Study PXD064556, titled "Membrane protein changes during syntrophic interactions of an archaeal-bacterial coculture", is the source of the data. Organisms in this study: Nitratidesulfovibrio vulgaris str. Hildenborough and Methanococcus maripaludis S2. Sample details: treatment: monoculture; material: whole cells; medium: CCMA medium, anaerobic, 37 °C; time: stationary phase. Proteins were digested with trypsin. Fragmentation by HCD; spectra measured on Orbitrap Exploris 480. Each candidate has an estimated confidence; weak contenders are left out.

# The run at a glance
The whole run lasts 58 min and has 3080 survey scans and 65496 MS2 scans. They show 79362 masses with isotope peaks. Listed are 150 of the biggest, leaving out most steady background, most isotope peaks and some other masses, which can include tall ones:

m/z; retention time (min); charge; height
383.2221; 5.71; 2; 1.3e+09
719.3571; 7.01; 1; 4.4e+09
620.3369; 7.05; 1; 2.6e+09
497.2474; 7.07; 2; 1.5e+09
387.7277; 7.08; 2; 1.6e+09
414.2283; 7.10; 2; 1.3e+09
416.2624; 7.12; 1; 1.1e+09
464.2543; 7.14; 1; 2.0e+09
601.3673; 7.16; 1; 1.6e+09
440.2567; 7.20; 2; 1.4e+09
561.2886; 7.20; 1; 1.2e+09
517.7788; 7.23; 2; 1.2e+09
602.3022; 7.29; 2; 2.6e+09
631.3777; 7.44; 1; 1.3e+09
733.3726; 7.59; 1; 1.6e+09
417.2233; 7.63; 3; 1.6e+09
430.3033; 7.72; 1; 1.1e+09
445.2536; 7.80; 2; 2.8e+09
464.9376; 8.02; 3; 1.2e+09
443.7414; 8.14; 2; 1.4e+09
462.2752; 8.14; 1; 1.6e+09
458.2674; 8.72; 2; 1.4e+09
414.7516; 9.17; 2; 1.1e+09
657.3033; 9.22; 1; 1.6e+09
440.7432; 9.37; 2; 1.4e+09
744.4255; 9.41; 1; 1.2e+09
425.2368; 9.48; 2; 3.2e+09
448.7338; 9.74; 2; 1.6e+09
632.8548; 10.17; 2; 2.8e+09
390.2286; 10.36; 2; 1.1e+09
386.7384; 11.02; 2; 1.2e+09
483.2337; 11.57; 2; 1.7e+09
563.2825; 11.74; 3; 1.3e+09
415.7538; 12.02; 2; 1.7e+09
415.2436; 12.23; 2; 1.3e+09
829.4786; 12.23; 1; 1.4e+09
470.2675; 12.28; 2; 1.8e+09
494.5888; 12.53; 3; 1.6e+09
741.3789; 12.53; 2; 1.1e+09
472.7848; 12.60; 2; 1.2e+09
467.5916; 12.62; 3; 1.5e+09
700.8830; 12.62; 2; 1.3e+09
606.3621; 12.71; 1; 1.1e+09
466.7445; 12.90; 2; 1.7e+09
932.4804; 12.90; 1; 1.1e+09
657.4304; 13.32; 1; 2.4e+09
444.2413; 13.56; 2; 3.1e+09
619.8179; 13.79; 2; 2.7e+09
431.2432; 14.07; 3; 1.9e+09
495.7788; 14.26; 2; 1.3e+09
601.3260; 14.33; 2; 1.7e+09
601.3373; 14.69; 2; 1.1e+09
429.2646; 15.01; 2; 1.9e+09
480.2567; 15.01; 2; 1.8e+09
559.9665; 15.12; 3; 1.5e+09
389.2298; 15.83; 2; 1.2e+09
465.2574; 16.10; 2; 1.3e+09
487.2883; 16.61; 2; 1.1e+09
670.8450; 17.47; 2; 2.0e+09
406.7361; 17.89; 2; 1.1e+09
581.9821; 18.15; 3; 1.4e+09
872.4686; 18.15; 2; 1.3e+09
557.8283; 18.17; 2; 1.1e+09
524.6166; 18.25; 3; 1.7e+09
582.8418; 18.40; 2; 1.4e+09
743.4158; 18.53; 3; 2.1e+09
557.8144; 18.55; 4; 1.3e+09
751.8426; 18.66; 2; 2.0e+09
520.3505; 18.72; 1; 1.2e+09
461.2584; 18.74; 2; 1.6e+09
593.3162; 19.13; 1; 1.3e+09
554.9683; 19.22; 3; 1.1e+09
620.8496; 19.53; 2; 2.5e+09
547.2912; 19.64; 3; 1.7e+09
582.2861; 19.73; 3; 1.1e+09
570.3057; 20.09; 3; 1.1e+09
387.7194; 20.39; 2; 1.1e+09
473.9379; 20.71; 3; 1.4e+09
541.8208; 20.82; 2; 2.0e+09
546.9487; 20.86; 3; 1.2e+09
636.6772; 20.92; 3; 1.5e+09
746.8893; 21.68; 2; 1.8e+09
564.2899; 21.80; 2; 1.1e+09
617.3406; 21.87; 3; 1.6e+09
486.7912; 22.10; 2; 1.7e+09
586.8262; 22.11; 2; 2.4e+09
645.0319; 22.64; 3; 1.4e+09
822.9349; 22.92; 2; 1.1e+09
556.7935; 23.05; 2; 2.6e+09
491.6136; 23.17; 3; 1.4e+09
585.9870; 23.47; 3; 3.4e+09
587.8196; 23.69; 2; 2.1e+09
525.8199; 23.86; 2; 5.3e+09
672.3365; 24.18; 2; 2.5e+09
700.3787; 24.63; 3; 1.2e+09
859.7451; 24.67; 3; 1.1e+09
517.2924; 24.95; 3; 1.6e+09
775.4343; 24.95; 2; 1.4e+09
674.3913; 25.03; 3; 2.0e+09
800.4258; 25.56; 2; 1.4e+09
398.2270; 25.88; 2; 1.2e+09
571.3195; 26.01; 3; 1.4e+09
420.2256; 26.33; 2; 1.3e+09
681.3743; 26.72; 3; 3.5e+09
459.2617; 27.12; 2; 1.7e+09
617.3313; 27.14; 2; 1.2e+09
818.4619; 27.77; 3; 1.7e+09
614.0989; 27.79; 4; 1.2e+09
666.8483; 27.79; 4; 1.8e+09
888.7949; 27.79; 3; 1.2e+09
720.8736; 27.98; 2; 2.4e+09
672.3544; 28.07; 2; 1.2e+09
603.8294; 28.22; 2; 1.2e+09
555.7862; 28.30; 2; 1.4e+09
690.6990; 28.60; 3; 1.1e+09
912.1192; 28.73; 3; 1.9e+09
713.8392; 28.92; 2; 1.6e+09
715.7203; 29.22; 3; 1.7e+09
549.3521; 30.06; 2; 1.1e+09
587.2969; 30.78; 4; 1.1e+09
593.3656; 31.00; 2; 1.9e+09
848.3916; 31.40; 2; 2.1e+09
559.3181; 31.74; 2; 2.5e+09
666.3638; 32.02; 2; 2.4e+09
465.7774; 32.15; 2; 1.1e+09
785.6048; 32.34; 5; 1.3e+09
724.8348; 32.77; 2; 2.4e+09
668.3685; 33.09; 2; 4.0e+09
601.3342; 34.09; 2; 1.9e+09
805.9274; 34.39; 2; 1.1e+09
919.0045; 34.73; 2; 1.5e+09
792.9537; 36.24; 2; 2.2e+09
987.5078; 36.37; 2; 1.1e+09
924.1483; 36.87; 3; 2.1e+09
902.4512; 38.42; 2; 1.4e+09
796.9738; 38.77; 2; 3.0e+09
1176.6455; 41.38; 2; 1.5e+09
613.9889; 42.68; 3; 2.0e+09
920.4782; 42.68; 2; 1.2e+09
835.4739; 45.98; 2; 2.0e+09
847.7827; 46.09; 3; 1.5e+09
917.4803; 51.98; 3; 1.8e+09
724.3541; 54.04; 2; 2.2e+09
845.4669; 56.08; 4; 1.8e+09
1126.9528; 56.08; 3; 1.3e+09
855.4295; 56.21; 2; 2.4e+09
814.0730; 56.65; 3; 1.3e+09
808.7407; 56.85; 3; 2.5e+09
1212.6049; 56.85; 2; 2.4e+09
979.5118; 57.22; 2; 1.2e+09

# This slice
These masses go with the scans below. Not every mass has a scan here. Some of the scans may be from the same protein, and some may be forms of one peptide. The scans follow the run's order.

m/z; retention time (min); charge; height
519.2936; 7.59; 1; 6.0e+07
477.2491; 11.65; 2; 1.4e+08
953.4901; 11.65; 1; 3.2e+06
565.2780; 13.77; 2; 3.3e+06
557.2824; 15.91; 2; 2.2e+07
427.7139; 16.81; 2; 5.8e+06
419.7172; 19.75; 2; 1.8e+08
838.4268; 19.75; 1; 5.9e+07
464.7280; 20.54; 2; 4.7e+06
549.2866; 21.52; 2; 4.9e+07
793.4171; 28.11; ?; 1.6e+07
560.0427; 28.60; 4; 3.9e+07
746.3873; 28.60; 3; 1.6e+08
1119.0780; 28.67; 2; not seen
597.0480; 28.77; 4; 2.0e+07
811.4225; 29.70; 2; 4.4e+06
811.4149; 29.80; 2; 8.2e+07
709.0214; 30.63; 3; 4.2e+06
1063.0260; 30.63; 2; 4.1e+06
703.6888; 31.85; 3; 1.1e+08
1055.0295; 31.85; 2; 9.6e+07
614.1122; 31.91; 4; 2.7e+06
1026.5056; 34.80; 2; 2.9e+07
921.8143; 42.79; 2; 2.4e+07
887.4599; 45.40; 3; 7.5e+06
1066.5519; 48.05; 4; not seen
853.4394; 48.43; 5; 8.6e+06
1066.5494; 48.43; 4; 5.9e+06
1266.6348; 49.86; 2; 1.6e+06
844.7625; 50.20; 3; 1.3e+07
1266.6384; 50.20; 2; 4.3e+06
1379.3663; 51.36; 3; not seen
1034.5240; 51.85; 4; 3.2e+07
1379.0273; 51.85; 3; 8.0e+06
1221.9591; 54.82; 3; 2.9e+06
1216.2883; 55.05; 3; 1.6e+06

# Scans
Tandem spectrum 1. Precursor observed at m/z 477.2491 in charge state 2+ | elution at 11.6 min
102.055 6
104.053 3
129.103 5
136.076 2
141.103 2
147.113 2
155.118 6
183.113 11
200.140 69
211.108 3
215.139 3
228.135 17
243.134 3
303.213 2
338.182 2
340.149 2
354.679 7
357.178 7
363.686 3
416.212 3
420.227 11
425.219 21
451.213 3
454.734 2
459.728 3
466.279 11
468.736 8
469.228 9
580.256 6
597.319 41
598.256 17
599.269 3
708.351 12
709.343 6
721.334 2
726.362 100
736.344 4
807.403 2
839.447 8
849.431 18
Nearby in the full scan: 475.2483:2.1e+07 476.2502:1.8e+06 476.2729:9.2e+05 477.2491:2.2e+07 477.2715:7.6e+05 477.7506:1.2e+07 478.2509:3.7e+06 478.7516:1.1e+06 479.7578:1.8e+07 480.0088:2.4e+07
Matched peaks: 102.06: immonium E | 104.05: immonium M | 129.10: y1-H2O | 136.08: immonium Y | 147.11: y1 | 200.14: a2 | 211.11: b2-NH3 | 215.14: int LE-CO | 228.14: b2 | 243.13: int LE | 303.21: y2 | 340.15: b3-NH3 | 354.68: y5-H2O 2+ | 357.18: b3 | 363.69: y5 2+ | 420.23: y6 2+ | 451.21: int MYR | 466.28: y3 | 468.74: p-NH3 2+ | 580.26: int EMYR | 597.32: y4 | 708.35: y5-H2O | 726.36: y5 | 839.45: y6
ID: NLEMYRK [near certain, 99%]
From: Tungsten containing formylmethanofuran dehydrogenase, subunit D (fwdD, Q6LXU9)

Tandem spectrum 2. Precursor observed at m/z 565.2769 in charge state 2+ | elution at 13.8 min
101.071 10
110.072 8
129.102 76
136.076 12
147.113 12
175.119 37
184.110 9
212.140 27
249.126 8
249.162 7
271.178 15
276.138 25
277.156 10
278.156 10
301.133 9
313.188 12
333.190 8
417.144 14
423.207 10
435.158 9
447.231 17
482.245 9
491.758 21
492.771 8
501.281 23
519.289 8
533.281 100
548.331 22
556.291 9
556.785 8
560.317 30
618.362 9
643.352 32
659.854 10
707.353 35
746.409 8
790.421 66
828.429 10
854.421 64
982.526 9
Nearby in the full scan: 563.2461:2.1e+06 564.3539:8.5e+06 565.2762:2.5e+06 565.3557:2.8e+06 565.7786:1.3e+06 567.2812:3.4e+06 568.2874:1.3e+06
Matched peaks: 175.12: y1 | 212.14: b2-CH4SO | 276.14: b2 | 333.19: y3 | 423.21: b3 | 447.23: y4 | 491.76: y8 2+ | 533.28: p-CH4SO 2+ | 560.32: y5 | 643.35: y6-CH4SO | 707.35: y6 | 790.42: y7-CH4SO | 854.42: y7
ID: M[Oxidation]KFM[Oxidation]LNTGR [very likely, 90%]
From: Tungsten containing formylmethanofuran dehydrogenase, subunit D (fwdD, Q6LXU9)

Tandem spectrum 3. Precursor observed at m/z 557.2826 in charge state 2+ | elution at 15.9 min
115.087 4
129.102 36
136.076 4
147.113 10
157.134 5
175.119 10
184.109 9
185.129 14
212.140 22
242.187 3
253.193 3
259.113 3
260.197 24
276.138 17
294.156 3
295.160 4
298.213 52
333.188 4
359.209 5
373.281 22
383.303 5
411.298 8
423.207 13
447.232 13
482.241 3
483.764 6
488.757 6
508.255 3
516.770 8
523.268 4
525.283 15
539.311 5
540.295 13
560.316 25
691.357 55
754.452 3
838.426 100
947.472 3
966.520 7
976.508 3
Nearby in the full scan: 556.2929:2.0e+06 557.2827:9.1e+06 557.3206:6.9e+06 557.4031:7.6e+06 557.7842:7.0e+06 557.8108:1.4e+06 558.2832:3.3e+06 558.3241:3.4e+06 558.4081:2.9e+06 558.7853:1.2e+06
Compared with scan 2, the neutral mass is about 15.99 Da lighter. Shared peaks include scan 2's b2, b3, y1, y3, y4 and y5. Shifted by that mass, divided by the ion's charge: scan 2's y6 to 691.36, y7 to 838.43, y8 2+ to 483.76.
Matched peaks: 175.12: y1 | 212.14: b2-CH4SO | 259.11: b2-NH3 | 276.14: b2 | 333.19: y3 | 359.21: b3-CH4SO | 423.21: b3 | 447.23: y4 | 483.76: y8 2+ | 525.28: p-CH4SO 2+ | 560.32: y5 | 691.36: y6 | 838.43: y7 | 966.52: y8
ID: M[Oxidation]KFMLNTGR [near certain, 99%]
From: Tungsten containing formylmethanofuran dehydrogenase, subunit D (fwdD, Q6LXU9)

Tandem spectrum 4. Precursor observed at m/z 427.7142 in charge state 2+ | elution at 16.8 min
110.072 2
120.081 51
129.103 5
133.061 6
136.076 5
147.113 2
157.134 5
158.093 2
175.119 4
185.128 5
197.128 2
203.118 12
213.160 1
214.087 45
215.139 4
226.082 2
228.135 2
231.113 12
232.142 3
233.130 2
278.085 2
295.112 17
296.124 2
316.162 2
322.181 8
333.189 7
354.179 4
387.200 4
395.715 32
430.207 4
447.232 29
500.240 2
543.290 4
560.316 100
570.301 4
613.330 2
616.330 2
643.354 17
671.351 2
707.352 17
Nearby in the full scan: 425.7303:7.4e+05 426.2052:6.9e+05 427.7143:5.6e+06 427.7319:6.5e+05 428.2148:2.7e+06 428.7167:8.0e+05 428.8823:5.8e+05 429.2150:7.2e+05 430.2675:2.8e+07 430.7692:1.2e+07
Relative to scan 3, this peptide measures about 259.14 Da lighter. The peaks in common include that scan's y1, y3, y4 and y5.
Matched peaks: 120.08: immonium F | 158.09: y1-NH3 | 175.12: y1 | 228.14: int LN | 231.11: b2-CH4SO | 232.14: y2 | 295.11: b2 | 316.16: y3-NH3 | 322.18: y6-CH4SO 2+ | 333.19: y3 | 354.18: y6 2+ | 395.72: p-CH4SO 2+ | 430.21: y4-NH3 | 447.23: y4 | 543.29: y5-NH3 | 560.32: y5 | 643.35: y6-CH4SO | 707.35: y6
ID: FM[Oxidation]LNTGR [near certain, 99%]
From: Tungsten containing formylmethanofuran dehydrogenase, subunit D (fwdD, Q6LXU9)

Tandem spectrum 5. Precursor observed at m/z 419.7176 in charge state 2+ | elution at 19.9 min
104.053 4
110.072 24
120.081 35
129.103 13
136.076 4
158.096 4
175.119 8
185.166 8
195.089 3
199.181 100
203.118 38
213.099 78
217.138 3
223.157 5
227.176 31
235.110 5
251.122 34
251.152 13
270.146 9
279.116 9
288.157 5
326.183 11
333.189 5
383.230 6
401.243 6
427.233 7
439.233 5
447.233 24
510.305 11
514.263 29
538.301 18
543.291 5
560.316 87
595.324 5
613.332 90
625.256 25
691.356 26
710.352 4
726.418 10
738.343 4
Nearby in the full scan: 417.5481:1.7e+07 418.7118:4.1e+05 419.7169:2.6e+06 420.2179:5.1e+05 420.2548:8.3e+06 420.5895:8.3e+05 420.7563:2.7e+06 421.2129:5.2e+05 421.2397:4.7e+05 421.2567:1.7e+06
Against scan 4, this peptide measures about 15.99 Da lighter. The peaks in common include scan 4's y1, y3, y4 and y5. Moved by the same mass: scan 4's b2 to 279.12, y6 to 691.36.
Matched peaks: 104.05: immonium M | 120.08: immonium F | 175.12: y1 | 251.12: a2 | 279.12: b2 | 333.19: y3 | 447.23: y4 | 543.29: y5-NH3 | 560.32: y5 | 691.36: y6
ID: FMLNTGR [near certain, 99%]
From: Tungsten containing formylmethanofuran dehydrogenase, subunit D (fwdD, Q6LXU9)

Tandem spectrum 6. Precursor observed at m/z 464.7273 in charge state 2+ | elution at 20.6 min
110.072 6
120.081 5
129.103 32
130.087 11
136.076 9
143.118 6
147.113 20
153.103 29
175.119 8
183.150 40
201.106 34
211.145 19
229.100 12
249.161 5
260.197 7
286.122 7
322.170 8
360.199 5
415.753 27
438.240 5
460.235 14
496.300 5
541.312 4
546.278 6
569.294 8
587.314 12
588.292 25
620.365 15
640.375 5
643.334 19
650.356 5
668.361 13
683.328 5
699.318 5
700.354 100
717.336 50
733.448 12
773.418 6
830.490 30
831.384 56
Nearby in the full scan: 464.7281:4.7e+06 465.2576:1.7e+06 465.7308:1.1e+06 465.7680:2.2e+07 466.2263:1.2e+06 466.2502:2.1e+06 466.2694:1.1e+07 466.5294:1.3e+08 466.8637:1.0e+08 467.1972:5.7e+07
Matched peaks: 175.12: y1 | 201.11: a2 | 229.10: b2 | 286.12: b3 | 322.17: y5 2+ | 360.20: y3 | 546.28: y4 | 643.33: y5 | 683.33: y6-NH3 | 700.35: y6 | 831.38: y7
ID: PMGPWANR [near certain, 99%]
From: Tungsten containing formylmethanofuran dehydrogenase, subunit D (fwdD, Q6LXU9)

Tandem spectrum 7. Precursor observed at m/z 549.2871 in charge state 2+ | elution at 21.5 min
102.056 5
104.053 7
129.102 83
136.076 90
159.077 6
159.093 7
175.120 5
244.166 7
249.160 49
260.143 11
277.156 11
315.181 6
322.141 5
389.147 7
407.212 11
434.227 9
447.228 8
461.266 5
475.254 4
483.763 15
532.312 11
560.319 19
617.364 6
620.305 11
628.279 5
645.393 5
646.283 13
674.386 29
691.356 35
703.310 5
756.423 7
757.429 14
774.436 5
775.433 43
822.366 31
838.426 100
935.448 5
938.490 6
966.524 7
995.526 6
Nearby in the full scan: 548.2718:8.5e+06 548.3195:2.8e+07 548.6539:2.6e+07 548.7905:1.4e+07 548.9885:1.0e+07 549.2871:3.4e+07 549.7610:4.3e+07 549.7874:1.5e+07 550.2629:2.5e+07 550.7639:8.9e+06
Compared with scan 3, this peptide measures about 15.99 Da lighter. Recurring here: that scan's y1, y4, y5, y6, y7, y8 and y8 2+. Moved by the same mass: scan 3's b2 to 260.14, b3 to 407.21.
Matched peaks: 104.05: immonium M | 175.12: y1 | 260.14: b2 | 315.18: y3-H2O | 407.21: b3 | 447.23: y4 | 475.25: y8-NH3 2+ | 483.76: y8 2+ | 560.32: y5 | 691.36: y6 | 838.43: y7 | 966.52: y8
ID: MKFMLNTGR [near certain, 99%]
From: Tungsten containing formylmethanofuran dehydrogenase, subunit D (fwdD, Q6LXU9)
Probable co-eluting peptide: YLSDWKEGT, charge 2, m/z 549.76; its peaks: 277.16: b2 | 434.23: y4 | 620.31: y5 | 822.37: y7 | 935.45: y8

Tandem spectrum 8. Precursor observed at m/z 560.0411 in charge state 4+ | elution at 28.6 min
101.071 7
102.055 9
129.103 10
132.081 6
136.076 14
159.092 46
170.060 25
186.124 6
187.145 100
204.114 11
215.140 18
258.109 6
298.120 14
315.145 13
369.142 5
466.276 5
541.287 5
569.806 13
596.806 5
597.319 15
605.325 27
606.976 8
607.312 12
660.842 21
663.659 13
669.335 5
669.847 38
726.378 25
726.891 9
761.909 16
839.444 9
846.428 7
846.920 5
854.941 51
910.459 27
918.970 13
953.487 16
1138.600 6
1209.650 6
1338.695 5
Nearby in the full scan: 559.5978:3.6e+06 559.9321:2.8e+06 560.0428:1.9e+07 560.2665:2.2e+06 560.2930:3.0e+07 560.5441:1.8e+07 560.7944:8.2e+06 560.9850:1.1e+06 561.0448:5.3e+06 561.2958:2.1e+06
Compared with scan 1, this peptide measures about 1283.65 Da heavier. Recurring here: that scan's y3, y4 and y6.
Matched peaks: 101.07: immonium Q | 102.06: immonium E | 129.10: y1-H2O | 136.08: immonium Y | 159.09: immonium W | 186.12: int GK | 187.15: a2 | 215.14: b2 | 258.11: int GEA | 315.15: int WQ | 466.28: y3 | 569.81: y9 2+ | 596.81: y10-NH3 2+ | 597.32: y4 | 605.33: y10 2+ | 660.84: y11-H2O 2+ | 669.85: y11 2+ | 761.91: y13 2+ | 839.44: y6 | 846.43: y15-NH3 2+ | 854.94: y15 2+ | 910.46: y16-NH3 2+ | 918.97: y16 2+ | 953.49: y7 | 1138.60: y9 | 1209.65: y10 | 1338.70: y11
ID: TIWQGEAIEAGKNLEMYRK [near certain, 99%]
From: Tungsten containing formylmethanofuran dehydrogenase, subunit D (fwdD, Q6LXU9)

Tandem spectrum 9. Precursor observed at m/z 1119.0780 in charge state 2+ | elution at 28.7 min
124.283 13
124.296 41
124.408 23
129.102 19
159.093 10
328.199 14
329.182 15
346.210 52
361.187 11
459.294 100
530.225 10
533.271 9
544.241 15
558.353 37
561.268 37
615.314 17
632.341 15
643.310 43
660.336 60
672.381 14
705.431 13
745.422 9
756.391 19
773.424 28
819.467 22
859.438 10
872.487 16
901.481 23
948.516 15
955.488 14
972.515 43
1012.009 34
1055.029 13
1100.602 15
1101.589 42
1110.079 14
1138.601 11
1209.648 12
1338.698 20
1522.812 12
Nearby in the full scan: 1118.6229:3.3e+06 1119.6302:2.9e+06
The same neutral mass as scan 8, in a different charge state and at about the same time. Recurring here: scan 8's y9, y10 and y11.
Matched peaks: 129.10: y1-H2O | 159.09: immonium W | 756.39: b14 2+ | 1012.01: y17 2+ | 1110.08: p-H2O 2+ | 1138.60: y9 | 1209.65: y10 | 1338.70: y11 | 1522.81: y13
ID: TIWQGEAIEAGKNLEMYRK [very likely, 90%]
From: Tungsten containing formylmethanofuran dehydrogenase, subunit D (fwdD, Q6LXU9)

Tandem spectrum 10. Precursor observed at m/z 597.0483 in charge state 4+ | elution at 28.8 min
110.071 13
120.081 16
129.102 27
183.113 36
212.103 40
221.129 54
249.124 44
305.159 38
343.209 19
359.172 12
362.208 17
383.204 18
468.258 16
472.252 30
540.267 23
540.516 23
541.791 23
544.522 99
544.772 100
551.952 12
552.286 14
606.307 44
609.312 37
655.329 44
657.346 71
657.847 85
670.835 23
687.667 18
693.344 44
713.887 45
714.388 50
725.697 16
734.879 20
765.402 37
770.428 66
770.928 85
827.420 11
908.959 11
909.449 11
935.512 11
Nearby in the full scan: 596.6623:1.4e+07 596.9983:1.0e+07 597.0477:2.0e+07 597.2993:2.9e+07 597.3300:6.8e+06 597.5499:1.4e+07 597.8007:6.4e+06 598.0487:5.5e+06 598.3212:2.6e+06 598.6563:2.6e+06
Matched peaks: 110.07: immonium H | 305.16: y5 2+ | 343.21: y3 | 383.20: y7 2+ | 468.26: y9 2+ | 472.25: y4 | 609.31: y5 | 765.40: y7 | 935.51: y9
ID: EVPNLYNAKEEYGIGVHEAPR [toss-up, 40%]

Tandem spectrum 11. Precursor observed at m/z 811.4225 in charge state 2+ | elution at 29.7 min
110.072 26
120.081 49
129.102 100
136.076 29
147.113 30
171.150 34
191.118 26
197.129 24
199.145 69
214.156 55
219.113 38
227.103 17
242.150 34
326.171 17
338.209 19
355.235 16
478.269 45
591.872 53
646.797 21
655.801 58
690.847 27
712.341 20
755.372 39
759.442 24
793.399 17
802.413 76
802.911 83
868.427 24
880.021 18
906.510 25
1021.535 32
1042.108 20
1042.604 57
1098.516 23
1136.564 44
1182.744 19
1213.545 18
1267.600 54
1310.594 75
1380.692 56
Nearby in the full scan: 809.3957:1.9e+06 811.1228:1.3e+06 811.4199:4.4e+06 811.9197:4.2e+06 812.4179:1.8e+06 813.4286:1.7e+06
Matched peaks: 120.08: immonium F | 129.10: y1-H2O | 147.11: y1 | 171.15: a2 | 199.15: b2 | 326.17: int LPD | 478.27: y4 | 646.80: y12-H2O 2+ | 655.80: y12 2+ | 712.34: y13 2+ | 802.41: p-H2O 2+ | 802.91: p-H2O 2+ iso1 | 868.43: y8 | 1098.52: y10 | 1213.55: y11 | 1310.59: y12
ID: VVLPDTESTAMPSFK [very likely, 90%]
From: Tungsten containing formylmethanofuran dehydrogenase, subunit D (fwdD, Q6LXU9)
Probable co-eluting peptide: QILMDDFGELGQKK, charge 2, m/z 811.42; its peaks: 242.15: b2 | 355.24: b3 | 759.44: y7 | 906.51: y8 | 1021.54: y9 | 1136.56: y10 | 1267.60: y11 | 1380.69: y12

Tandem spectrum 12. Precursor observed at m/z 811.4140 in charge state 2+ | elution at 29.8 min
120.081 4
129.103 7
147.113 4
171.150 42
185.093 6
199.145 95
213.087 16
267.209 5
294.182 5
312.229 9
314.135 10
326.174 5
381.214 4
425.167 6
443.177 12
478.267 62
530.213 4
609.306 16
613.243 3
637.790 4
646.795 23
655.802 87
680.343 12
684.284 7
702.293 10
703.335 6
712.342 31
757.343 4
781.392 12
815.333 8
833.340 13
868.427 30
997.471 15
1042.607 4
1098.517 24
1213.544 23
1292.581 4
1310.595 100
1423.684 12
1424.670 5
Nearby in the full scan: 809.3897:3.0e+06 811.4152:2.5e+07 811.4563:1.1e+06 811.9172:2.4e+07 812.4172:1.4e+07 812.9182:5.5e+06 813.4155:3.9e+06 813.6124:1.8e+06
The same precursor as scan 11 and at about the same time. The peaks in common include that scan's y1, y4, y8, y10, y11, y12, y12 2+ and y13 2+.
Matched peaks: 120.08: immonium F | 129.10: y1-H2O | 147.11: y1 | 171.15: a2 | 185.09: int PS | 199.15: b2 | 213.09: int PD | 294.18: y2 | 312.23: b3 | 314.14: int PDT | 326.17: int LPD | 381.21: y3 | 443.18: int PDTE | 478.27: y4 | 530.21: int PDTES | 609.31: y5 | 646.80: y12-H2O 2+ | 655.80: y12 2+ | 680.34: y6 | 703.34: y13-H2O 2+ | 712.34: y13 2+ | 781.39: y7 | 868.43: y8 | 997.47: y9 | 1098.52: y10 | 1213.54: y11 | 1292.58: y12-H2O | 1310.60: y12 | 1423.68: y13
ID: VVLPDTESTAMPSFK [near certain, 99%]
From: Tungsten containing formylmethanofuran dehydrogenase, subunit D (fwdD, Q6LXU9)

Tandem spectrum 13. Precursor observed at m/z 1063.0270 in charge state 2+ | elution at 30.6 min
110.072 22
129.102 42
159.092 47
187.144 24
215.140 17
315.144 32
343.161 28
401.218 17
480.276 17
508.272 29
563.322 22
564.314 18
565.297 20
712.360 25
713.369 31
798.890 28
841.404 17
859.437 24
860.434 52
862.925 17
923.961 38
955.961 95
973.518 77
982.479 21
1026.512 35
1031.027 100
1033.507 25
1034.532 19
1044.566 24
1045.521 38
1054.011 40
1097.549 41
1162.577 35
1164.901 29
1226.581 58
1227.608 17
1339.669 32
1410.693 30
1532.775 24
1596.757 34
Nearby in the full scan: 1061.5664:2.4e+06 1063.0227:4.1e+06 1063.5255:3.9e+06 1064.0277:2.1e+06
Compared with scan 8, this peptide measures about 112.10 Da lighter. Shared peaks include that scan's b2. Moved by the same mass, divided by the ion's charge: that scan's y9 to 1026.51 (y8 here), y10 to 1097.55 (y9 here), y11 to 1226.58 (y10 here), y15 2+ to 798.89 (y14 2+ here), y16 2+ to 862.93 (y15 2+ here).
Matched peaks: 159.09: immonium W | 187.14: a2 | 215.14: b2 | 401.22: b3 | 798.89: y14 2+ | 862.93: y15 2+ | 923.96: y16-CH4SO 2+ | 955.96: y16 2+ | 1026.51: y8 | 1031.03: p-CH4SO 2+ | 1054.01: p-H2O 2+ | 1097.55: y9 | 1226.58: y10 | 1339.67: y11 | 1410.69: y12 | 1532.78: y14-CH4SO | 1596.76: y14
ID: TIWQGEAIEAGKNLEM[Oxidation]YR [very likely, 90%]
From: Tungsten containing formylmethanofuran dehydrogenase, subunit D (fwdD, Q6LXU9)

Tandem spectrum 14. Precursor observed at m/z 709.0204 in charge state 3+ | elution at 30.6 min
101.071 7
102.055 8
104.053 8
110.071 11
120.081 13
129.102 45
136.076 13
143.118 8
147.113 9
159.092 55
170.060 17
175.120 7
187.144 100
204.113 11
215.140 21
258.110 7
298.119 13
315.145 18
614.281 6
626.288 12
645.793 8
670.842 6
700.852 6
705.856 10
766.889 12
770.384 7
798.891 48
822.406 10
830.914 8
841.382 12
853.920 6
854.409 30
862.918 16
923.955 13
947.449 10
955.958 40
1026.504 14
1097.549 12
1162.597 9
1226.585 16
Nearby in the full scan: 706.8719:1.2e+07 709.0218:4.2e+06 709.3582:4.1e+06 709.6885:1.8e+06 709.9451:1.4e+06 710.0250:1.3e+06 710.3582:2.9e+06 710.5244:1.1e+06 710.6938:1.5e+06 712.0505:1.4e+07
Same neutral mass as scan 13, in a different charge state and at about the same time. Recurring here: scan 13's b2, y8, y9, y10, y14 2+, y15 2+ and y16 2+.
Matched peaks: 101.07: immonium Q | 102.06: immonium E | 104.05: immonium M | 136.08: immonium Y | 159.09: immonium W | 175.12: y1 | 187.14: a2 | 215.14: b2 | 258.11: int GEA | 315.15: int WQ | 705.86: y12 2+ | 766.89: y14-CH4SO 2+ | 770.38: y13 2+ | 798.89: y14 2+ | 830.91: y15-CH4SO 2+ | 841.38: y6 | 853.92: y15-H2O 2+ | 854.41: y15-NH3 2+ | 862.92: y15 2+ | 923.96: y16-CH4SO 2+ | 947.45: y16-NH3 2+ | 955.96: y16 2+ | 1026.50: y8 | 1097.55: y9 | 1226.59: y10
ID: TIWQGEAIEAGKNLEM[Oxidation]YR [near certain, 99%]
From: Tungsten containing formylmethanofuran dehydrogenase, subunit D (fwdD, Q6LXU9)

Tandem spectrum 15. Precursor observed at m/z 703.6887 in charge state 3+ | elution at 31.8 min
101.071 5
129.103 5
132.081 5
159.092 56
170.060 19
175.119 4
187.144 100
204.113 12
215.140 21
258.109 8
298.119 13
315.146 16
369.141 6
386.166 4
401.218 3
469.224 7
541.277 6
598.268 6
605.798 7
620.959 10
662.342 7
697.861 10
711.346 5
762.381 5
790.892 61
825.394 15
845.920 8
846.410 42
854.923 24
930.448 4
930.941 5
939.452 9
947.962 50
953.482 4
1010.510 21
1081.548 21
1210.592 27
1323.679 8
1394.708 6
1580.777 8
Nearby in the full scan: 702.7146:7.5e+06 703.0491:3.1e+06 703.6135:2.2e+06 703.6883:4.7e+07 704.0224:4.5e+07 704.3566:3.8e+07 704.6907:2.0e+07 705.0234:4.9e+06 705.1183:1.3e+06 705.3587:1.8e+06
Relative to scan 14, the neutral mass is about 16.00 Da lighter. Recurring here: scan 14's b2 and y1. Shifted by that mass, divided by the ion's charge: that scan's y6 to 825.39, y8 to 1010.51, y9 to 1081.55, y10 to 1210.59, y12 2+ to 697.86.
Matched peaks: 101.07: immonium Q | 159.09: immonium W | 175.12: y1 | 187.14: a2 | 215.14: b2 | 258.11: int GEA | 315.15: int WQ | 386.17: int QGEA | 401.22: b3 | 469.22: y3 | 541.28: y9 2+ | 598.27: y4 | 605.80: y10 2+ | 662.34: y11 2+ | 697.86: y12 2+ | 711.35: y5 | 762.38: y13 2+ | 790.89: y14 2+ | 825.39: y6 | 845.92: y15-H2O 2+ | 846.41: y15-NH3 2+ | 854.92: y15 2+ | 939.45: y16-NH3 2+ | 947.96: y16 2+ | 953.48: y7 | 1010.51: y8 | 1081.55: y9 | 1210.59: y10 | 1323.68: y11 | 1394.71: y12 | 1580.78: y14
ID: TIWQGEAIEAGKNLEMYR [near certain, 99%]
From: Tungsten containing formylmethanofuran dehydrogenase, subunit D (fwdD, Q6LXU9)

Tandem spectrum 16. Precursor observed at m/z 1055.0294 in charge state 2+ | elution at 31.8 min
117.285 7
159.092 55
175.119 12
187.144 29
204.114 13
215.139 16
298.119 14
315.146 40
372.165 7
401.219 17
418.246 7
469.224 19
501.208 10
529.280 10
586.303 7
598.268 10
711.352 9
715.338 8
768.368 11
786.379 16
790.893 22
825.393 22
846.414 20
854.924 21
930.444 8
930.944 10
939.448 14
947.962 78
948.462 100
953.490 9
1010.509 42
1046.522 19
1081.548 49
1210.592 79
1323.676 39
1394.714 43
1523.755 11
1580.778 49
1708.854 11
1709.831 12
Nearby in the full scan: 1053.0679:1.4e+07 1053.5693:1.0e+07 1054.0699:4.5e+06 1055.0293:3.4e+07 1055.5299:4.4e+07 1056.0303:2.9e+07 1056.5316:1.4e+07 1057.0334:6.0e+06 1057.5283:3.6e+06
The same neutral mass as scan 15, in a different charge state and at about the same time. The peaks in common include that scan's y9, y10, y11, y12, y14, y14 2+, y15 2+ and y16 2+.
Matched peaks: 159.09: immonium W | 175.12: y1 | 187.14: a2 | 215.14: b2 | 315.15: int WQ | 372.17: int WQG | 401.22: b3 | 469.22: y3 | 501.21: int WQGE | 529.28: b4 | 586.30: b5 | 598.27: y4 | 711.35: y5 | 715.34: b6 | 768.37: b7-H2O | 786.38: b7 | 790.89: y14 2+ | 825.39: y6 | 846.41: y15-NH3 2+ | 854.92: y15 2+ | 939.45: y16-NH3 2+ | 947.96: y16 2+ | 948.46: y16 2+ iso1 | 953.49: y7 | 1010.51: y8 | 1046.52: p-NH3 2+ | 1081.55: y9 | 1210.59: y10 | 1323.68: y11 | 1394.71: y12 | 1523.76: y13 | 1580.78: y14
ID: TIWQGEAIEAGKNLEMYR [near certain, 99%]
From: Tungsten containing formylmethanofuran dehydrogenase, subunit D (fwdD, Q6LXU9)

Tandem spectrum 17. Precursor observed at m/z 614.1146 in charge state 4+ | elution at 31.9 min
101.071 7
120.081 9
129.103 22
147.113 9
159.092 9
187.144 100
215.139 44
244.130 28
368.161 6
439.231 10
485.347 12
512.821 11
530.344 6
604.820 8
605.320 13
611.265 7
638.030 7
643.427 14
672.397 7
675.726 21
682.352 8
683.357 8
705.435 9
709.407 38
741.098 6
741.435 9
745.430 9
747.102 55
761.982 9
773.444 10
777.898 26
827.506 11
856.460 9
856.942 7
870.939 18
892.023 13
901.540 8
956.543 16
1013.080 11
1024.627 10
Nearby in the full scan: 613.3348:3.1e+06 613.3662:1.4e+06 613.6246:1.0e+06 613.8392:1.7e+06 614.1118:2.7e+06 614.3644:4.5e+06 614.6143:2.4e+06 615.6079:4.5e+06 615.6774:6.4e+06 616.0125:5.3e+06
Matched peaks: 187.14: a2 | 215.14: b2 | 512.82: y9 2+ | 530.34: y4 | 638.03: y16 3+ | 643.43: y5 | 675.73: y17 3+ | 705.44: y12 2+ | 709.41: y18 3+ | 747.10: y19 3+ | 761.98: y13 2+ | 827.51: y14 2+ | 892.02: y15 2+ | 956.54: y16 2+ | 1013.08: y17 2+ | 1024.63: y9
ID: TLLTLEEMLKEKPNAVIINKR [near certain, 99%]
From: Fe-Mo cluster-binding NifX family protein (MMP0242, Q6M0M8)

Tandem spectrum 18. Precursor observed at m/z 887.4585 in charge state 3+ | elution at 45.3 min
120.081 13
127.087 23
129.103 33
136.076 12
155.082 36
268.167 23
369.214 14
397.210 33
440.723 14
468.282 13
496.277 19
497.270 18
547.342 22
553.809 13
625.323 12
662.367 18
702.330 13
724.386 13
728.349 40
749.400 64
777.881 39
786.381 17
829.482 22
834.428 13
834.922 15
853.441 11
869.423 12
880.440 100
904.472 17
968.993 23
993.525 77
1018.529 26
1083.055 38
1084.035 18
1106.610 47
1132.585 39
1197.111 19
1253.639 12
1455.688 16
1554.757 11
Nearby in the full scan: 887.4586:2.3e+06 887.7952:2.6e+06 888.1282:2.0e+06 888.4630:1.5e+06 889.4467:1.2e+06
Matched peaks: 127.09: a2 | 129.10: y1-H2O | 155.08: b2 | 268.17: b3 | 369.21: a4 | 397.21: b4 | 440.72: y7 2+ | 468.28: a5 | 496.28: b5 | 497.27: y8 2+ | 547.34: y4 | 553.81: y9 2+ | 625.32: b6 | 662.37: y5 | 724.39: b7 | 728.35: b13 2+ | 749.40: y6 | 777.88: b14 2+ | 834.43: b15 2+ | 834.92: b15 2+ iso1 | 853.44: b8 | 880.44: y7 | 904.47: y15 2+ | 968.99: y16 2+ | 993.53: y8 | 1018.53: y17 2+ | 1083.06: y18 2+ | 1106.61: y9 | 1132.59: y19 2+ | 1197.11: y20 2+ | 1253.64: y21 2+ | 1455.69: b13 | 1554.76: b14
ID: GPLEVEVEKTDEEVLLMSDLMRK [near certain, 99%]
From: Tungsten containing formylmethanofuran dehydrogenase, subunit D (fwdD, Q6LXU9)

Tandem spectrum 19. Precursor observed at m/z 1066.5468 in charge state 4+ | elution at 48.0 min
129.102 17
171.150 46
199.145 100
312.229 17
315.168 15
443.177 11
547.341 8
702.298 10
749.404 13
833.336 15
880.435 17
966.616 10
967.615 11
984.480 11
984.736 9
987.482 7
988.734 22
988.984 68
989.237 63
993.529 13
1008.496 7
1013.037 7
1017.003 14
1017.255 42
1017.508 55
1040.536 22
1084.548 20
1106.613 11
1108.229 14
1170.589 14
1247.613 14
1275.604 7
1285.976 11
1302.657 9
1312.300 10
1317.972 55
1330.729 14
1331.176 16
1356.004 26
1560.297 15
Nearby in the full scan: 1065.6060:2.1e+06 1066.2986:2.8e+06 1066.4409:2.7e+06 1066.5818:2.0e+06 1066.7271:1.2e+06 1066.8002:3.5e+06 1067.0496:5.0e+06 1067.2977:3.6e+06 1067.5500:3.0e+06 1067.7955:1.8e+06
Against scan 18, this peptide measures about 1602.80 Da heavier. The peaks in common include that scan's y4, y6, y7, y8 and y9.
Matched peaks: 129.10: y1-H2O | 171.15: a2 | 199.15: b2 | 312.23: b3 | 443.18: int PDTE | 547.34: y4 | 749.40: y6 | 880.44: y7 | 988.73: y35 4+ | 988.98: y35 4+ iso1 | 989.24: y35 4+ iso2 | 993.53: y8 | 1040.54: y27 3+ | 1106.61: y9 | 1170.59: y31 3+ | 1317.97: y35 3+ | 1560.30: y27 2+
ID: VVLPDTESTAMPSFKGPLEVEVEKTDEEVLLMSDLMRK [toss-up, 60%]
From: Tungsten containing formylmethanofuran dehydrogenase, subunit D (fwdD, Q6LXU9), if the peptide is right

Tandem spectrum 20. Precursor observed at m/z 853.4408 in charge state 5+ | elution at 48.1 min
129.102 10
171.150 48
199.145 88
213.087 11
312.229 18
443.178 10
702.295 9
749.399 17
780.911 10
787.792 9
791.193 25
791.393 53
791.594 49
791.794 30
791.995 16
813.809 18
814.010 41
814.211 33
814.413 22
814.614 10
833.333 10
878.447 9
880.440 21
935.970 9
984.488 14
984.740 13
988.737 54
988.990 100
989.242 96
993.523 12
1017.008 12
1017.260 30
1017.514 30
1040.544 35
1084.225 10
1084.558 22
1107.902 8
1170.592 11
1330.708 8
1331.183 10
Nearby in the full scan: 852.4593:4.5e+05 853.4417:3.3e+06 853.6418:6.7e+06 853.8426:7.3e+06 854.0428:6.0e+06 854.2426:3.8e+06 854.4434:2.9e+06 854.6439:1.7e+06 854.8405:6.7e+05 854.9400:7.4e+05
Against scan 18, the neutral mass is about 1602.81 Da heavier. Shared peaks include that scan's y6, y7 and y8.
Matched peaks: 129.10: y1-H2O | 171.15: a2 | 199.15: b2 | 312.23: b3 | 443.18: int PDTE | 749.40: y6 | 791.19: y35 5+ | 791.39: y35 5+ iso1 | 791.59: y35 5+ iso2 | 791.79: y35 5+ iso3 | 813.81: y36 5+ | 814.01: y36 5+ iso1 | 814.21: y36 5+ iso2 | 814.41: y36 5+ iso3 | 880.44: y7 | 993.52: y8 | 1040.54: y27 3+ | 1084.23: y28 3+ | 1084.56: y28 3+ iso1 | 1107.90: y29 3+ | 1170.59: y31 3+
ID: VVLPDTESTAMPSFKGPLEVEVEKTDEEVLLMSDLMRK [very likely, 90%]
From: Tungsten containing formylmethanofuran dehydrogenase, subunit D (fwdD, Q6LXU9)

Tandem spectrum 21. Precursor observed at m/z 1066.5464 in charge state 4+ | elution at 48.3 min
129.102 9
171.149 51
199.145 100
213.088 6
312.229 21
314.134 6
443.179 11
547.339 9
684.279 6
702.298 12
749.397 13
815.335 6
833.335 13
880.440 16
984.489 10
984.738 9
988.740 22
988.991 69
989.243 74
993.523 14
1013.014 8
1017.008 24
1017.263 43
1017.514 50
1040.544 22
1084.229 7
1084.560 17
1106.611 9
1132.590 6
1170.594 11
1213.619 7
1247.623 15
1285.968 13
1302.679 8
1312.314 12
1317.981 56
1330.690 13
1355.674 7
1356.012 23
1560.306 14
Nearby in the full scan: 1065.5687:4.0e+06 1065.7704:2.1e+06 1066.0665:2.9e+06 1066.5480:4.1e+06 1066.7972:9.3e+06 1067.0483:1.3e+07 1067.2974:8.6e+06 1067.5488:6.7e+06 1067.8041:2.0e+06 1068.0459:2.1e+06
The same neutral mass as scan 20, at another charge and at about the same time. Shared peaks include scan 20's b2, b3, y6, y7, y8, y27 3+, y28 3+ and y31 3+.
Matched peaks: 129.10: y1-H2O | 171.15: a2 | 199.15: b2 | 213.09: int PD | 312.23: b3 | 314.13: int PDT | 443.18: int PDTE | 547.34: y4 | 749.40: y6 | 880.44: y7 | 988.74: y35 4+ | 988.99: y35 4+ iso1 | 989.24: y35 4+ iso2 | 993.52: y8 | 1017.01: y36 4+ | 1017.26: y36 4+ iso1 | 1017.51: y36 4+ iso2 | 1040.54: y27 3+ | 1084.23: y28 3+ | 1084.56: y28 3+ iso1 | 1106.61: y9 | 1132.59: y19 2+ | 1170.59: y31 3+ | 1213.62: y32 3+ | 1317.98: y35 3+ | 1330.69: y23 2+ | 1355.67: y36 3+ | 1356.01: y36 3+ iso1 | 1560.31: y27 2+
ID: VVLPDTESTAMPSFKGPLEVEVEKTDEEVLLMSDLMRK [very likely, 90%]
From: Tungsten containing formylmethanofuran dehydrogenase, subunit D (fwdD, Q6LXU9)

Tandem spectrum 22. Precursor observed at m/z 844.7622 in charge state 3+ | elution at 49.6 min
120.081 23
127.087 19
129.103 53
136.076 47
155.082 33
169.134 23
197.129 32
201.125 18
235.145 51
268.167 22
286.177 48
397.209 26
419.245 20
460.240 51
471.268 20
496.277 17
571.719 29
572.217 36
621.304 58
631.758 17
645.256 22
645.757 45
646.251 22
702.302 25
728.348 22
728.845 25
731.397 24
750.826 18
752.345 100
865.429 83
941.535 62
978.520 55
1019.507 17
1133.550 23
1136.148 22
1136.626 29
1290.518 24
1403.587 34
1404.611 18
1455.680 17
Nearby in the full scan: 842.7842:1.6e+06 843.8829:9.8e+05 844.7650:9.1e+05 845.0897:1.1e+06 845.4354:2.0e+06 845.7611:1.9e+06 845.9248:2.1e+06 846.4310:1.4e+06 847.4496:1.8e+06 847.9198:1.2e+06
Relative to scan 18, the neutral mass is about 128.09 Da lighter. Recurring here: that scan's b2, b3, b4, b5, b13 and b13 2+. Moved by the same mass: that scan's y4 to 419.25 (y3 here), y6 to 621.30 (y5 here), y7 to 752.35 (y6 here), y8 to 865.43 (y7 here), y9 to 978.52 (y8 here).
Matched peaks: 127.09: a2 | 155.08: b2 | 268.17: b3 | 397.21: b4 | 419.25: y3 | 496.28: b5 | 621.30: y5 | 728.35: b13 2+ | 728.85: b13 2+ iso1 | 752.35: y6 | 865.43: y7 | 978.52: y8 | 1455.68: b13
ID: GPLEVEVEKTDEEVLLMSDLMR [very likely, 90%]
From: Tungsten containing formylmethanofuran dehydrogenase, subunit D (fwdD, Q6LXU9)

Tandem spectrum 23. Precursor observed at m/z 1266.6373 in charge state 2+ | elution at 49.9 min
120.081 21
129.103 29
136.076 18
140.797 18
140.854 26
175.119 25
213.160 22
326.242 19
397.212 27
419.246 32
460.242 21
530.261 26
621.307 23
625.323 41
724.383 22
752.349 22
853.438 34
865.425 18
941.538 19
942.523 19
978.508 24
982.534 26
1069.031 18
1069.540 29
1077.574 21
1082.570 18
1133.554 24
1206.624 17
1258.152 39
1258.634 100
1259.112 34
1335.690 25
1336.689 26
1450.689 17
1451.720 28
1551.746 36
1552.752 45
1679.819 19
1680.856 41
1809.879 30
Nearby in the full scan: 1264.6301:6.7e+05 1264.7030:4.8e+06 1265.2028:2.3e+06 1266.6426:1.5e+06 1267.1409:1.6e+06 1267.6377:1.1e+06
The same neutral mass as scan 22, in a different charge state and at about the same time. Recurring here: scan 22's b4, y3, y5, y6, y7 and y8.
Matched peaks: 175.12: y1 | 326.24: int VLL | 397.21: b4 | 419.25: y3 | 621.31: y5 | 625.32: b6 | 724.38: b7 | 752.35: y6 | 853.44: b8 | 865.43: y7 | 978.51: y8 | 1077.57: y9 | 1082.57: b10 | 1206.62: y10 | 1335.69: y11 | 1336.69: y11 iso1 | 1450.69: y12 | 1551.75: y13 | 1552.75: y13 iso1 | 1679.82: y14
ID: GPLEVEVEKTDEEVLLMSDLMR [near certain, 99%]
From: Tungsten containing formylmethanofuran dehydrogenase, subunit D (fwdD, Q6LXU9)

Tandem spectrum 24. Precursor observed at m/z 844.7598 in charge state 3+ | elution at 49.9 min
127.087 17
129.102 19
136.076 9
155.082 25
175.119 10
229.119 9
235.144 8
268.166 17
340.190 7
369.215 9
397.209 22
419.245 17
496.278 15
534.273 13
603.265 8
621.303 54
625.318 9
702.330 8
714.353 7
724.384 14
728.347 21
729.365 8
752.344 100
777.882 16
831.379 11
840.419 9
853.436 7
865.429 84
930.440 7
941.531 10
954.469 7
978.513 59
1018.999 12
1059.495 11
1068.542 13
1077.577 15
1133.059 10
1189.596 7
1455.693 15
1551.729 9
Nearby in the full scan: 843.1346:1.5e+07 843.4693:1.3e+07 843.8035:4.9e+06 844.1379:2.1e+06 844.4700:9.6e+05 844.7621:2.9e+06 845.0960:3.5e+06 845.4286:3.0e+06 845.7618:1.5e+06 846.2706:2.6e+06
The same neutral mass as scan 23, in a different charge state and at about the same time. Shared peaks include that scan's y1, y3, y5, y6, y7, y8, y9 and y13.
Matched peaks: 127.09: a2 | 155.08: b2 | 175.12: y1 | 229.12: int EV | 268.17: b3 | 340.19: int PLE | 369.22: a4 | 397.21: b4 | 419.25: y3 | 496.28: b5 | 534.27: y4 | 621.30: y5 | 625.32: b6 | 724.38: b7 | 728.35: b13 2+ | 752.34: y6 | 777.88: b14 2+ | 840.42: y14 2+ | 853.44: b8 | 865.43: y7 | 954.47: y16 2+ | 978.51: y8 | 1019.00: y17 2+ | 1068.54: y18 2+ | 1077.58: y9 | 1133.06: y19 2+ | 1189.60: y20 2+ | 1455.69: b13 | 1551.73: y13
ID: GPLEVEVEKTDEEVLLMSDLMR [near certain, 99%]
From: Tungsten containing formylmethanofuran dehydrogenase, subunit D (fwdD, Q6LXU9)

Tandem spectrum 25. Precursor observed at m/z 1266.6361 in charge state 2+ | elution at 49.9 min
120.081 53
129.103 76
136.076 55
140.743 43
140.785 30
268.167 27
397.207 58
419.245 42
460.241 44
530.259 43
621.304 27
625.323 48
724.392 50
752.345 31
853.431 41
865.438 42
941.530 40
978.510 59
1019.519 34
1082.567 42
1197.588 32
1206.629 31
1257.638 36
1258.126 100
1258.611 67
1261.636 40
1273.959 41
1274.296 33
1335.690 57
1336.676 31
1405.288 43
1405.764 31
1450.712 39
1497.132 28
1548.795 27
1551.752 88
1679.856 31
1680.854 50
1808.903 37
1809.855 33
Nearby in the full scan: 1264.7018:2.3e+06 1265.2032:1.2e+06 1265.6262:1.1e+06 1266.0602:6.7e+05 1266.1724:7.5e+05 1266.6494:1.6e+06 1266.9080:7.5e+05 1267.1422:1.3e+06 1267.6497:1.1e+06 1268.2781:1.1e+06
Same neutral mass as scan 24, in a different charge state and at about the same time. Shared peaks include that scan's b7, b8, y3, y5, y6, y7, y8 and y13.
Matched peaks: 268.17: b3 | 397.21: b4 | 419.25: y3 | 621.30: y5 | 625.32: b6 | 724.39: b7 | 752.35: y6 | 853.43: b8 | 865.44: y7 | 978.51: y8 | 1082.57: b10 | 1197.59: b11 | 1206.63: y10 | 1257.64: p-H2O 2+ | 1258.13: p-NH3 2+ | 1335.69: y11 | 1450.71: y12 | 1551.75: y13 | 1679.86: y14 | 1680.85: y14 iso1 | 1808.90: y15
ID: GPLEVEVEKTDEEVLLMSDLMR [near certain, 99%]
From: Tungsten containing formylmethanofuran dehydrogenase, subunit D (fwdD, Q6LXU9)

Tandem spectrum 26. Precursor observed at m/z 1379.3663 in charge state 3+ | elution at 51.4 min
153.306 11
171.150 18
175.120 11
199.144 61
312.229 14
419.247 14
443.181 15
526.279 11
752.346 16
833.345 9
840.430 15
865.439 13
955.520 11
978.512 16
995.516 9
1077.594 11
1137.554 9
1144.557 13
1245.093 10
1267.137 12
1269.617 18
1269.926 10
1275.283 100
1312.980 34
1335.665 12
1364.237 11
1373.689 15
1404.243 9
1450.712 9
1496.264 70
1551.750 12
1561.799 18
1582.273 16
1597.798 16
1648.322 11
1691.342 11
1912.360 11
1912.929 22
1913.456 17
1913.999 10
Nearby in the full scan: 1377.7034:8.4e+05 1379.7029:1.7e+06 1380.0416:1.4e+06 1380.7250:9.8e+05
Matched peaks: 171.15: a2 | 175.12: y1 | 199.14: b2 | 312.23: b3 | 419.25: y3 | 443.18: int PDTE | 752.35: y6 | 840.43: y14 2+ | 865.44: y7 | 978.51: y8 | 995.52: b10-H2O | 1077.59: y9 | 1144.56: b11 | 1275.28: y34 3+ | 1312.98: y35 3+ | 1335.67: y11 | 1450.71: y12 | 1496.26: y26 2+ | 1551.75: y13 | 1561.80: y27 2+ | 1691.34: y30 2+
ID: VVLPDTESTAMPSFKGPLEVEVEKTDEEVLLMSDLMR via the M+1 peak [very likely, 90%]
From: Tungsten containing formylmethanofuran dehydrogenase, subunit D (fwdD, Q6LXU9)

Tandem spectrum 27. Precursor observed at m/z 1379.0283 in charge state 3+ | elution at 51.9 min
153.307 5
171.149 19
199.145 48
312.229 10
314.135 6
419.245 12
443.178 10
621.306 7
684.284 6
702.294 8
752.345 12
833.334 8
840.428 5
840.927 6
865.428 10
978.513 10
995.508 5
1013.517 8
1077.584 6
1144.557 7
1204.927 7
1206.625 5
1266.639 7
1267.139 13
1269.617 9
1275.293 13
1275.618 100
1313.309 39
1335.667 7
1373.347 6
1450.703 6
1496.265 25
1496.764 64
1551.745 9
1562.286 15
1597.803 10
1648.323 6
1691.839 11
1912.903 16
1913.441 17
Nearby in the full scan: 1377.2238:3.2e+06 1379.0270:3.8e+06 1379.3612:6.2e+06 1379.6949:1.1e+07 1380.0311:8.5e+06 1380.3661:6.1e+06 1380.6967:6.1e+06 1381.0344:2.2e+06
Relative to scan 21, the neutral mass is about 128.09 Da lighter. Recurring here: scan 21's b2 and b3. Moved by the same mass: scan 21's y4 to 419.25 (y3 here), y6 to 621.31 (y5 here), y7 to 752.35 (y6 here), y8 to 865.43 (y7 here), y9 to 978.51 (y8 here).
Matched peaks: 171.15: a2 | 199.15: b2 | 312.23: b3 | 314.14: int PDT | 419.25: y3 | 443.18: int PDTE | 621.31: y5 | 752.35: y6 | 840.43: y14 2+ | 840.93: y14 2+ iso1 | 865.43: y7 | 978.51: y8 | 995.51: b10-H2O | 1013.52: b10 | 1077.58: y9 | 1144.56: b11 | 1206.63: y10 | 1266.64: y22 2+ | 1267.14: y22 2+ iso1 | 1275.29: y34 3+ | 1335.67: y11 | 1373.35: p-NH3 3+ | 1450.70: y12 | 1496.27: y26 2+ | 1496.76: y26 2+ iso1 | 1551.75: y13
ID: VVLPDTESTAMPSFKGPLEVEVEKTDEEVLLMSDLMR [very likely, 90%]
From: Tungsten containing formylmethanofuran dehydrogenase, subunit D (fwdD, Q6LXU9)

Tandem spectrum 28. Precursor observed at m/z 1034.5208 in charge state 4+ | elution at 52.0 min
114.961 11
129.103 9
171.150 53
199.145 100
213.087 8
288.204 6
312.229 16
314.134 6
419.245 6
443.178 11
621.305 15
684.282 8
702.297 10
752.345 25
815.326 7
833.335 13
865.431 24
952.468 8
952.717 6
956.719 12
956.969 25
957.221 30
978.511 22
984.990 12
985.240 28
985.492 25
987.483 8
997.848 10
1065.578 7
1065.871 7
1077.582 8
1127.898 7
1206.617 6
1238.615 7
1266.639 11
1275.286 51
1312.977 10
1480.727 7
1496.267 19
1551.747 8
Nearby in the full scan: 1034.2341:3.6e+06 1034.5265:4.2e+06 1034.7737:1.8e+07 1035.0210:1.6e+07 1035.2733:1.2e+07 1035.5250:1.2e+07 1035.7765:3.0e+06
Same neutral mass as scan 27, at another charge and at about the same time. Recurring here: scan 27's y7, y8, y9, y10, y13, y22 2+, y26 2+ and y34 3+.
Matched peaks: 171.15: a2 | 199.15: b2 | 213.09: int PD | 312.23: b3 | 314.13: int PDT | 419.25: y3 | 443.18: int PDTE | 621.31: y5 | 752.35: y6 | 865.43: y7 | 956.72: y34 4+ | 956.97: y34 4+ iso1 | 957.22: y34 4+ iso2 | 978.51: y8 | 984.99: y35 4+ | 985.24: y35 4+ iso1 | 985.49: y35 4+ iso2 | 997.85: y26 3+ | 1077.58: y9 | 1127.90: y30 3+ | 1206.62: y10 | 1266.64: y22 2+ | 1275.29: y34 3+ | 1312.98: y35 3+ | 1496.27: y26 2+ | 1551.75: y13
ID: VVLPDTESTAMPSFKGPLEVEVEKTDEEVLLMSDLMR [very likely, 90%]
From: Tungsten containing formylmethanofuran dehydrogenase, subunit D (fwdD, Q6LXU9)

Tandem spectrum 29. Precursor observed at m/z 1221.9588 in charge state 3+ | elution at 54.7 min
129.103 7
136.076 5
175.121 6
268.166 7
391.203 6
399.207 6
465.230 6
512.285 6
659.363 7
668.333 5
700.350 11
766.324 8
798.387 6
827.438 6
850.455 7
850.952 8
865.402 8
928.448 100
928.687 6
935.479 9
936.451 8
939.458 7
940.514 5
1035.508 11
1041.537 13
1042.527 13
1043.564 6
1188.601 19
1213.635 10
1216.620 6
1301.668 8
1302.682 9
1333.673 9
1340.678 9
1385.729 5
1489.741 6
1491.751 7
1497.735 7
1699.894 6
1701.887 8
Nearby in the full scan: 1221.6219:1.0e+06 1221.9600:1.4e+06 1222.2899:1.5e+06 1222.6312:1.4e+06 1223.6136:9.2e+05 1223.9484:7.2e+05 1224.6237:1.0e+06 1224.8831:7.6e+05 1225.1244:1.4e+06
Matched peaks: 136.08: immonium Y | 175.12: y1 | 268.17: int PLG | 399.21: int PLGM | 659.36: int PLGMIF | 700.35: y6 | 766.32: b7 | 850.46: y15 2+ | 850.95: y15 2+ iso1 | 865.40: b8 | 928.45: y8 | 936.45: b9 | 1035.51: b10 | 1041.54: y9 | 1188.60: y10 | 1301.67: y11 | 1302.68: y11 iso1 | 1333.67: b13 | 1489.74: y13 | 1699.89: y15
ID: VTSEYGEVAVNAITTDQP[Oxidation]APLGMIFIPMGPWANR via the M+2 peak [very likely, 85%]
From: Tungsten containing formylmethanofuran dehydrogenase, subunit D (fwdD, Q6LXU9)

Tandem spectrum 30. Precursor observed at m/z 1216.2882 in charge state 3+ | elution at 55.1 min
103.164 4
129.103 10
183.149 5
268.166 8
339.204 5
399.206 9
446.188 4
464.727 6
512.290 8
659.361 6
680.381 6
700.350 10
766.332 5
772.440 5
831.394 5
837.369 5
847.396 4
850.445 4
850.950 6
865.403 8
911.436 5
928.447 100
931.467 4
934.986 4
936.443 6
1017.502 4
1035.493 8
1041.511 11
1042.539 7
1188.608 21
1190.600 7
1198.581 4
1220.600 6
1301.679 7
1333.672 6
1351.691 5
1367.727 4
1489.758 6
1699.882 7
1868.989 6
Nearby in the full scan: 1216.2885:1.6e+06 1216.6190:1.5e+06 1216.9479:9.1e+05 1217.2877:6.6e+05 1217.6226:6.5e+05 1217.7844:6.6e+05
Matched peaks: 268.17: int PLG | 339.20: int APLG | 399.21: int PLGM | 446.19: int TTDQ | 464.73: y8 2+ | 512.29: int PLGMI | 659.36: int PLGMIF | 700.35: y6 | 766.33: b7 | 831.39: y7 | 847.40: b8-H2O | 850.45: y15 2+ | 850.95: y15 2+ iso1 | 865.40: b8 | 911.44: y8-NH3 | 928.45: y8 | 936.44: b9 | 1017.50: b10-H2O | 1035.49: b10 | 1041.51: y9 | 1188.61: y10 | 1220.60: b12 | 1301.68: y11 | 1333.67: b13 | 1489.76: y13 | 1699.88: y15
ID: VTSEYGEVAVNAITTDQPAPLGMIFIPMGPWANR via the M+1 peak [very likely, 90%]
From: Tungsten containing formylmethanofuran dehydrogenase, subunit D (fwdD, Q6LXU9)

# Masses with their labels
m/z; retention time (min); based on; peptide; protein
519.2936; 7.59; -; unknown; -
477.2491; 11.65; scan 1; NLEMYRK; fwdD
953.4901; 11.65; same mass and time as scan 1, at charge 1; NLEMYRK; fwdD
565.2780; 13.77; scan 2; M[Oxidation]KFM[Oxidation]LNTGR; fwdD
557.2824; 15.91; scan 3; M[Oxidation]KFMLNTGR; fwdD
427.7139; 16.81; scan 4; FM[Oxidation]LNTGR; fwdD
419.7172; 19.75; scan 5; FMLNTGR; fwdD
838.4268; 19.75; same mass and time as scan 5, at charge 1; FMLNTGR; fwdD
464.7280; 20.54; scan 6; PMGPWANR; fwdD
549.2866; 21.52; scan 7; MKFMLNTGR; fwdD
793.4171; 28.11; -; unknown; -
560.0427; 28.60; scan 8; TIWQGEAIEAGKNLEMYRK; fwdD
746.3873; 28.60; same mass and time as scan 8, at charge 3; TIWQGEAIEAGKNLEMYRK; fwdD
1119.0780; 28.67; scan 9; TIWQGEAIEAGKNLEMYRK; fwdD
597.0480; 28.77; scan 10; EVPNLYNAKEEYGIGVHEAPR (only a guess); -
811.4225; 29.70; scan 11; VVLPDTESTAMPSFK; fwdD
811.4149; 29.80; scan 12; VVLPDTESTAMPSFK; fwdD
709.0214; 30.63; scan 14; TIWQGEAIEAGKNLEM[Oxidation]YR; fwdD
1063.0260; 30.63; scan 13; TIWQGEAIEAGKNLEM[Oxidation]YR; fwdD
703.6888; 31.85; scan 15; TIWQGEAIEAGKNLEMYR; fwdD
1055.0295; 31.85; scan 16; TIWQGEAIEAGKNLEMYR; fwdD
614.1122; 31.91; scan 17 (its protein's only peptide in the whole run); TLLTLEEMLKEKPNAVIINKR; Fe-Mo cluster-binding NifX family protein (Q6M0M8) (rests on one peptide)
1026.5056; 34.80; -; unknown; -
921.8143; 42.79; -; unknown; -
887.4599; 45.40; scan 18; GPLEVEVEKTDEEVLLMSDLMRK; fwdD
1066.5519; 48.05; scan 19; VVLPDTESTAMPSFKGPLEVEVEKTDEEVLLMSDLMRK (uncertain); fwdD, if the peptide is right
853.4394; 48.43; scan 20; VVLPDTESTAMPSFKGPLEVEVEKTDEEVLLMSDLMRK; fwdD
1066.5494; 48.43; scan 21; VVLPDTESTAMPSFKGPLEVEVEKTDEEVLLMSDLMRK; fwdD
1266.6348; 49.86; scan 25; GPLEVEVEKTDEEVLLMSDLMR; fwdD
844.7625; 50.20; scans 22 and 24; GPLEVEVEKTDEEVLLMSDLMR; fwdD
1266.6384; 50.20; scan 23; GPLEVEVEKTDEEVLLMSDLMR; fwdD
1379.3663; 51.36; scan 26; VVLPDTESTAMPSFKGPLEVEVEKTDEEVLLMSDLMR via the M+1 peak; fwdD
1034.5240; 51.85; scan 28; VVLPDTESTAMPSFKGPLEVEVEKTDEEVLLMSDLMR; fwdD
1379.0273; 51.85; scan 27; VVLPDTESTAMPSFKGPLEVEVEKTDEEVLLMSDLMR; fwdD
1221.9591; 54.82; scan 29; VTSEYGEVAVNAITTDQP[Oxidation]APLGMIFIPMGPWANR via the M+2 peak; fwdD
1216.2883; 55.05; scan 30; VTSEYGEVAVNAITTDQPAPLGMIFIPMGPWANR via the M+1 peak; fwdD

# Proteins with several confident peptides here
- Scans 1, 2, 3, 4, 5, 6, 7, 8, 9, 11, 12, 13, 14, 15, 16, 18, 20, 21, 22, 23, 24, 25, 26, 27, 28, 29 and 30: 12 peptides of Tungsten containing formylmethanofuran dehydrogenase, subunit D (fwdD, Q6LXU9). These scans cover residues 1-28 and 53-124 of its 128 residues. Scan 19 may belong here too.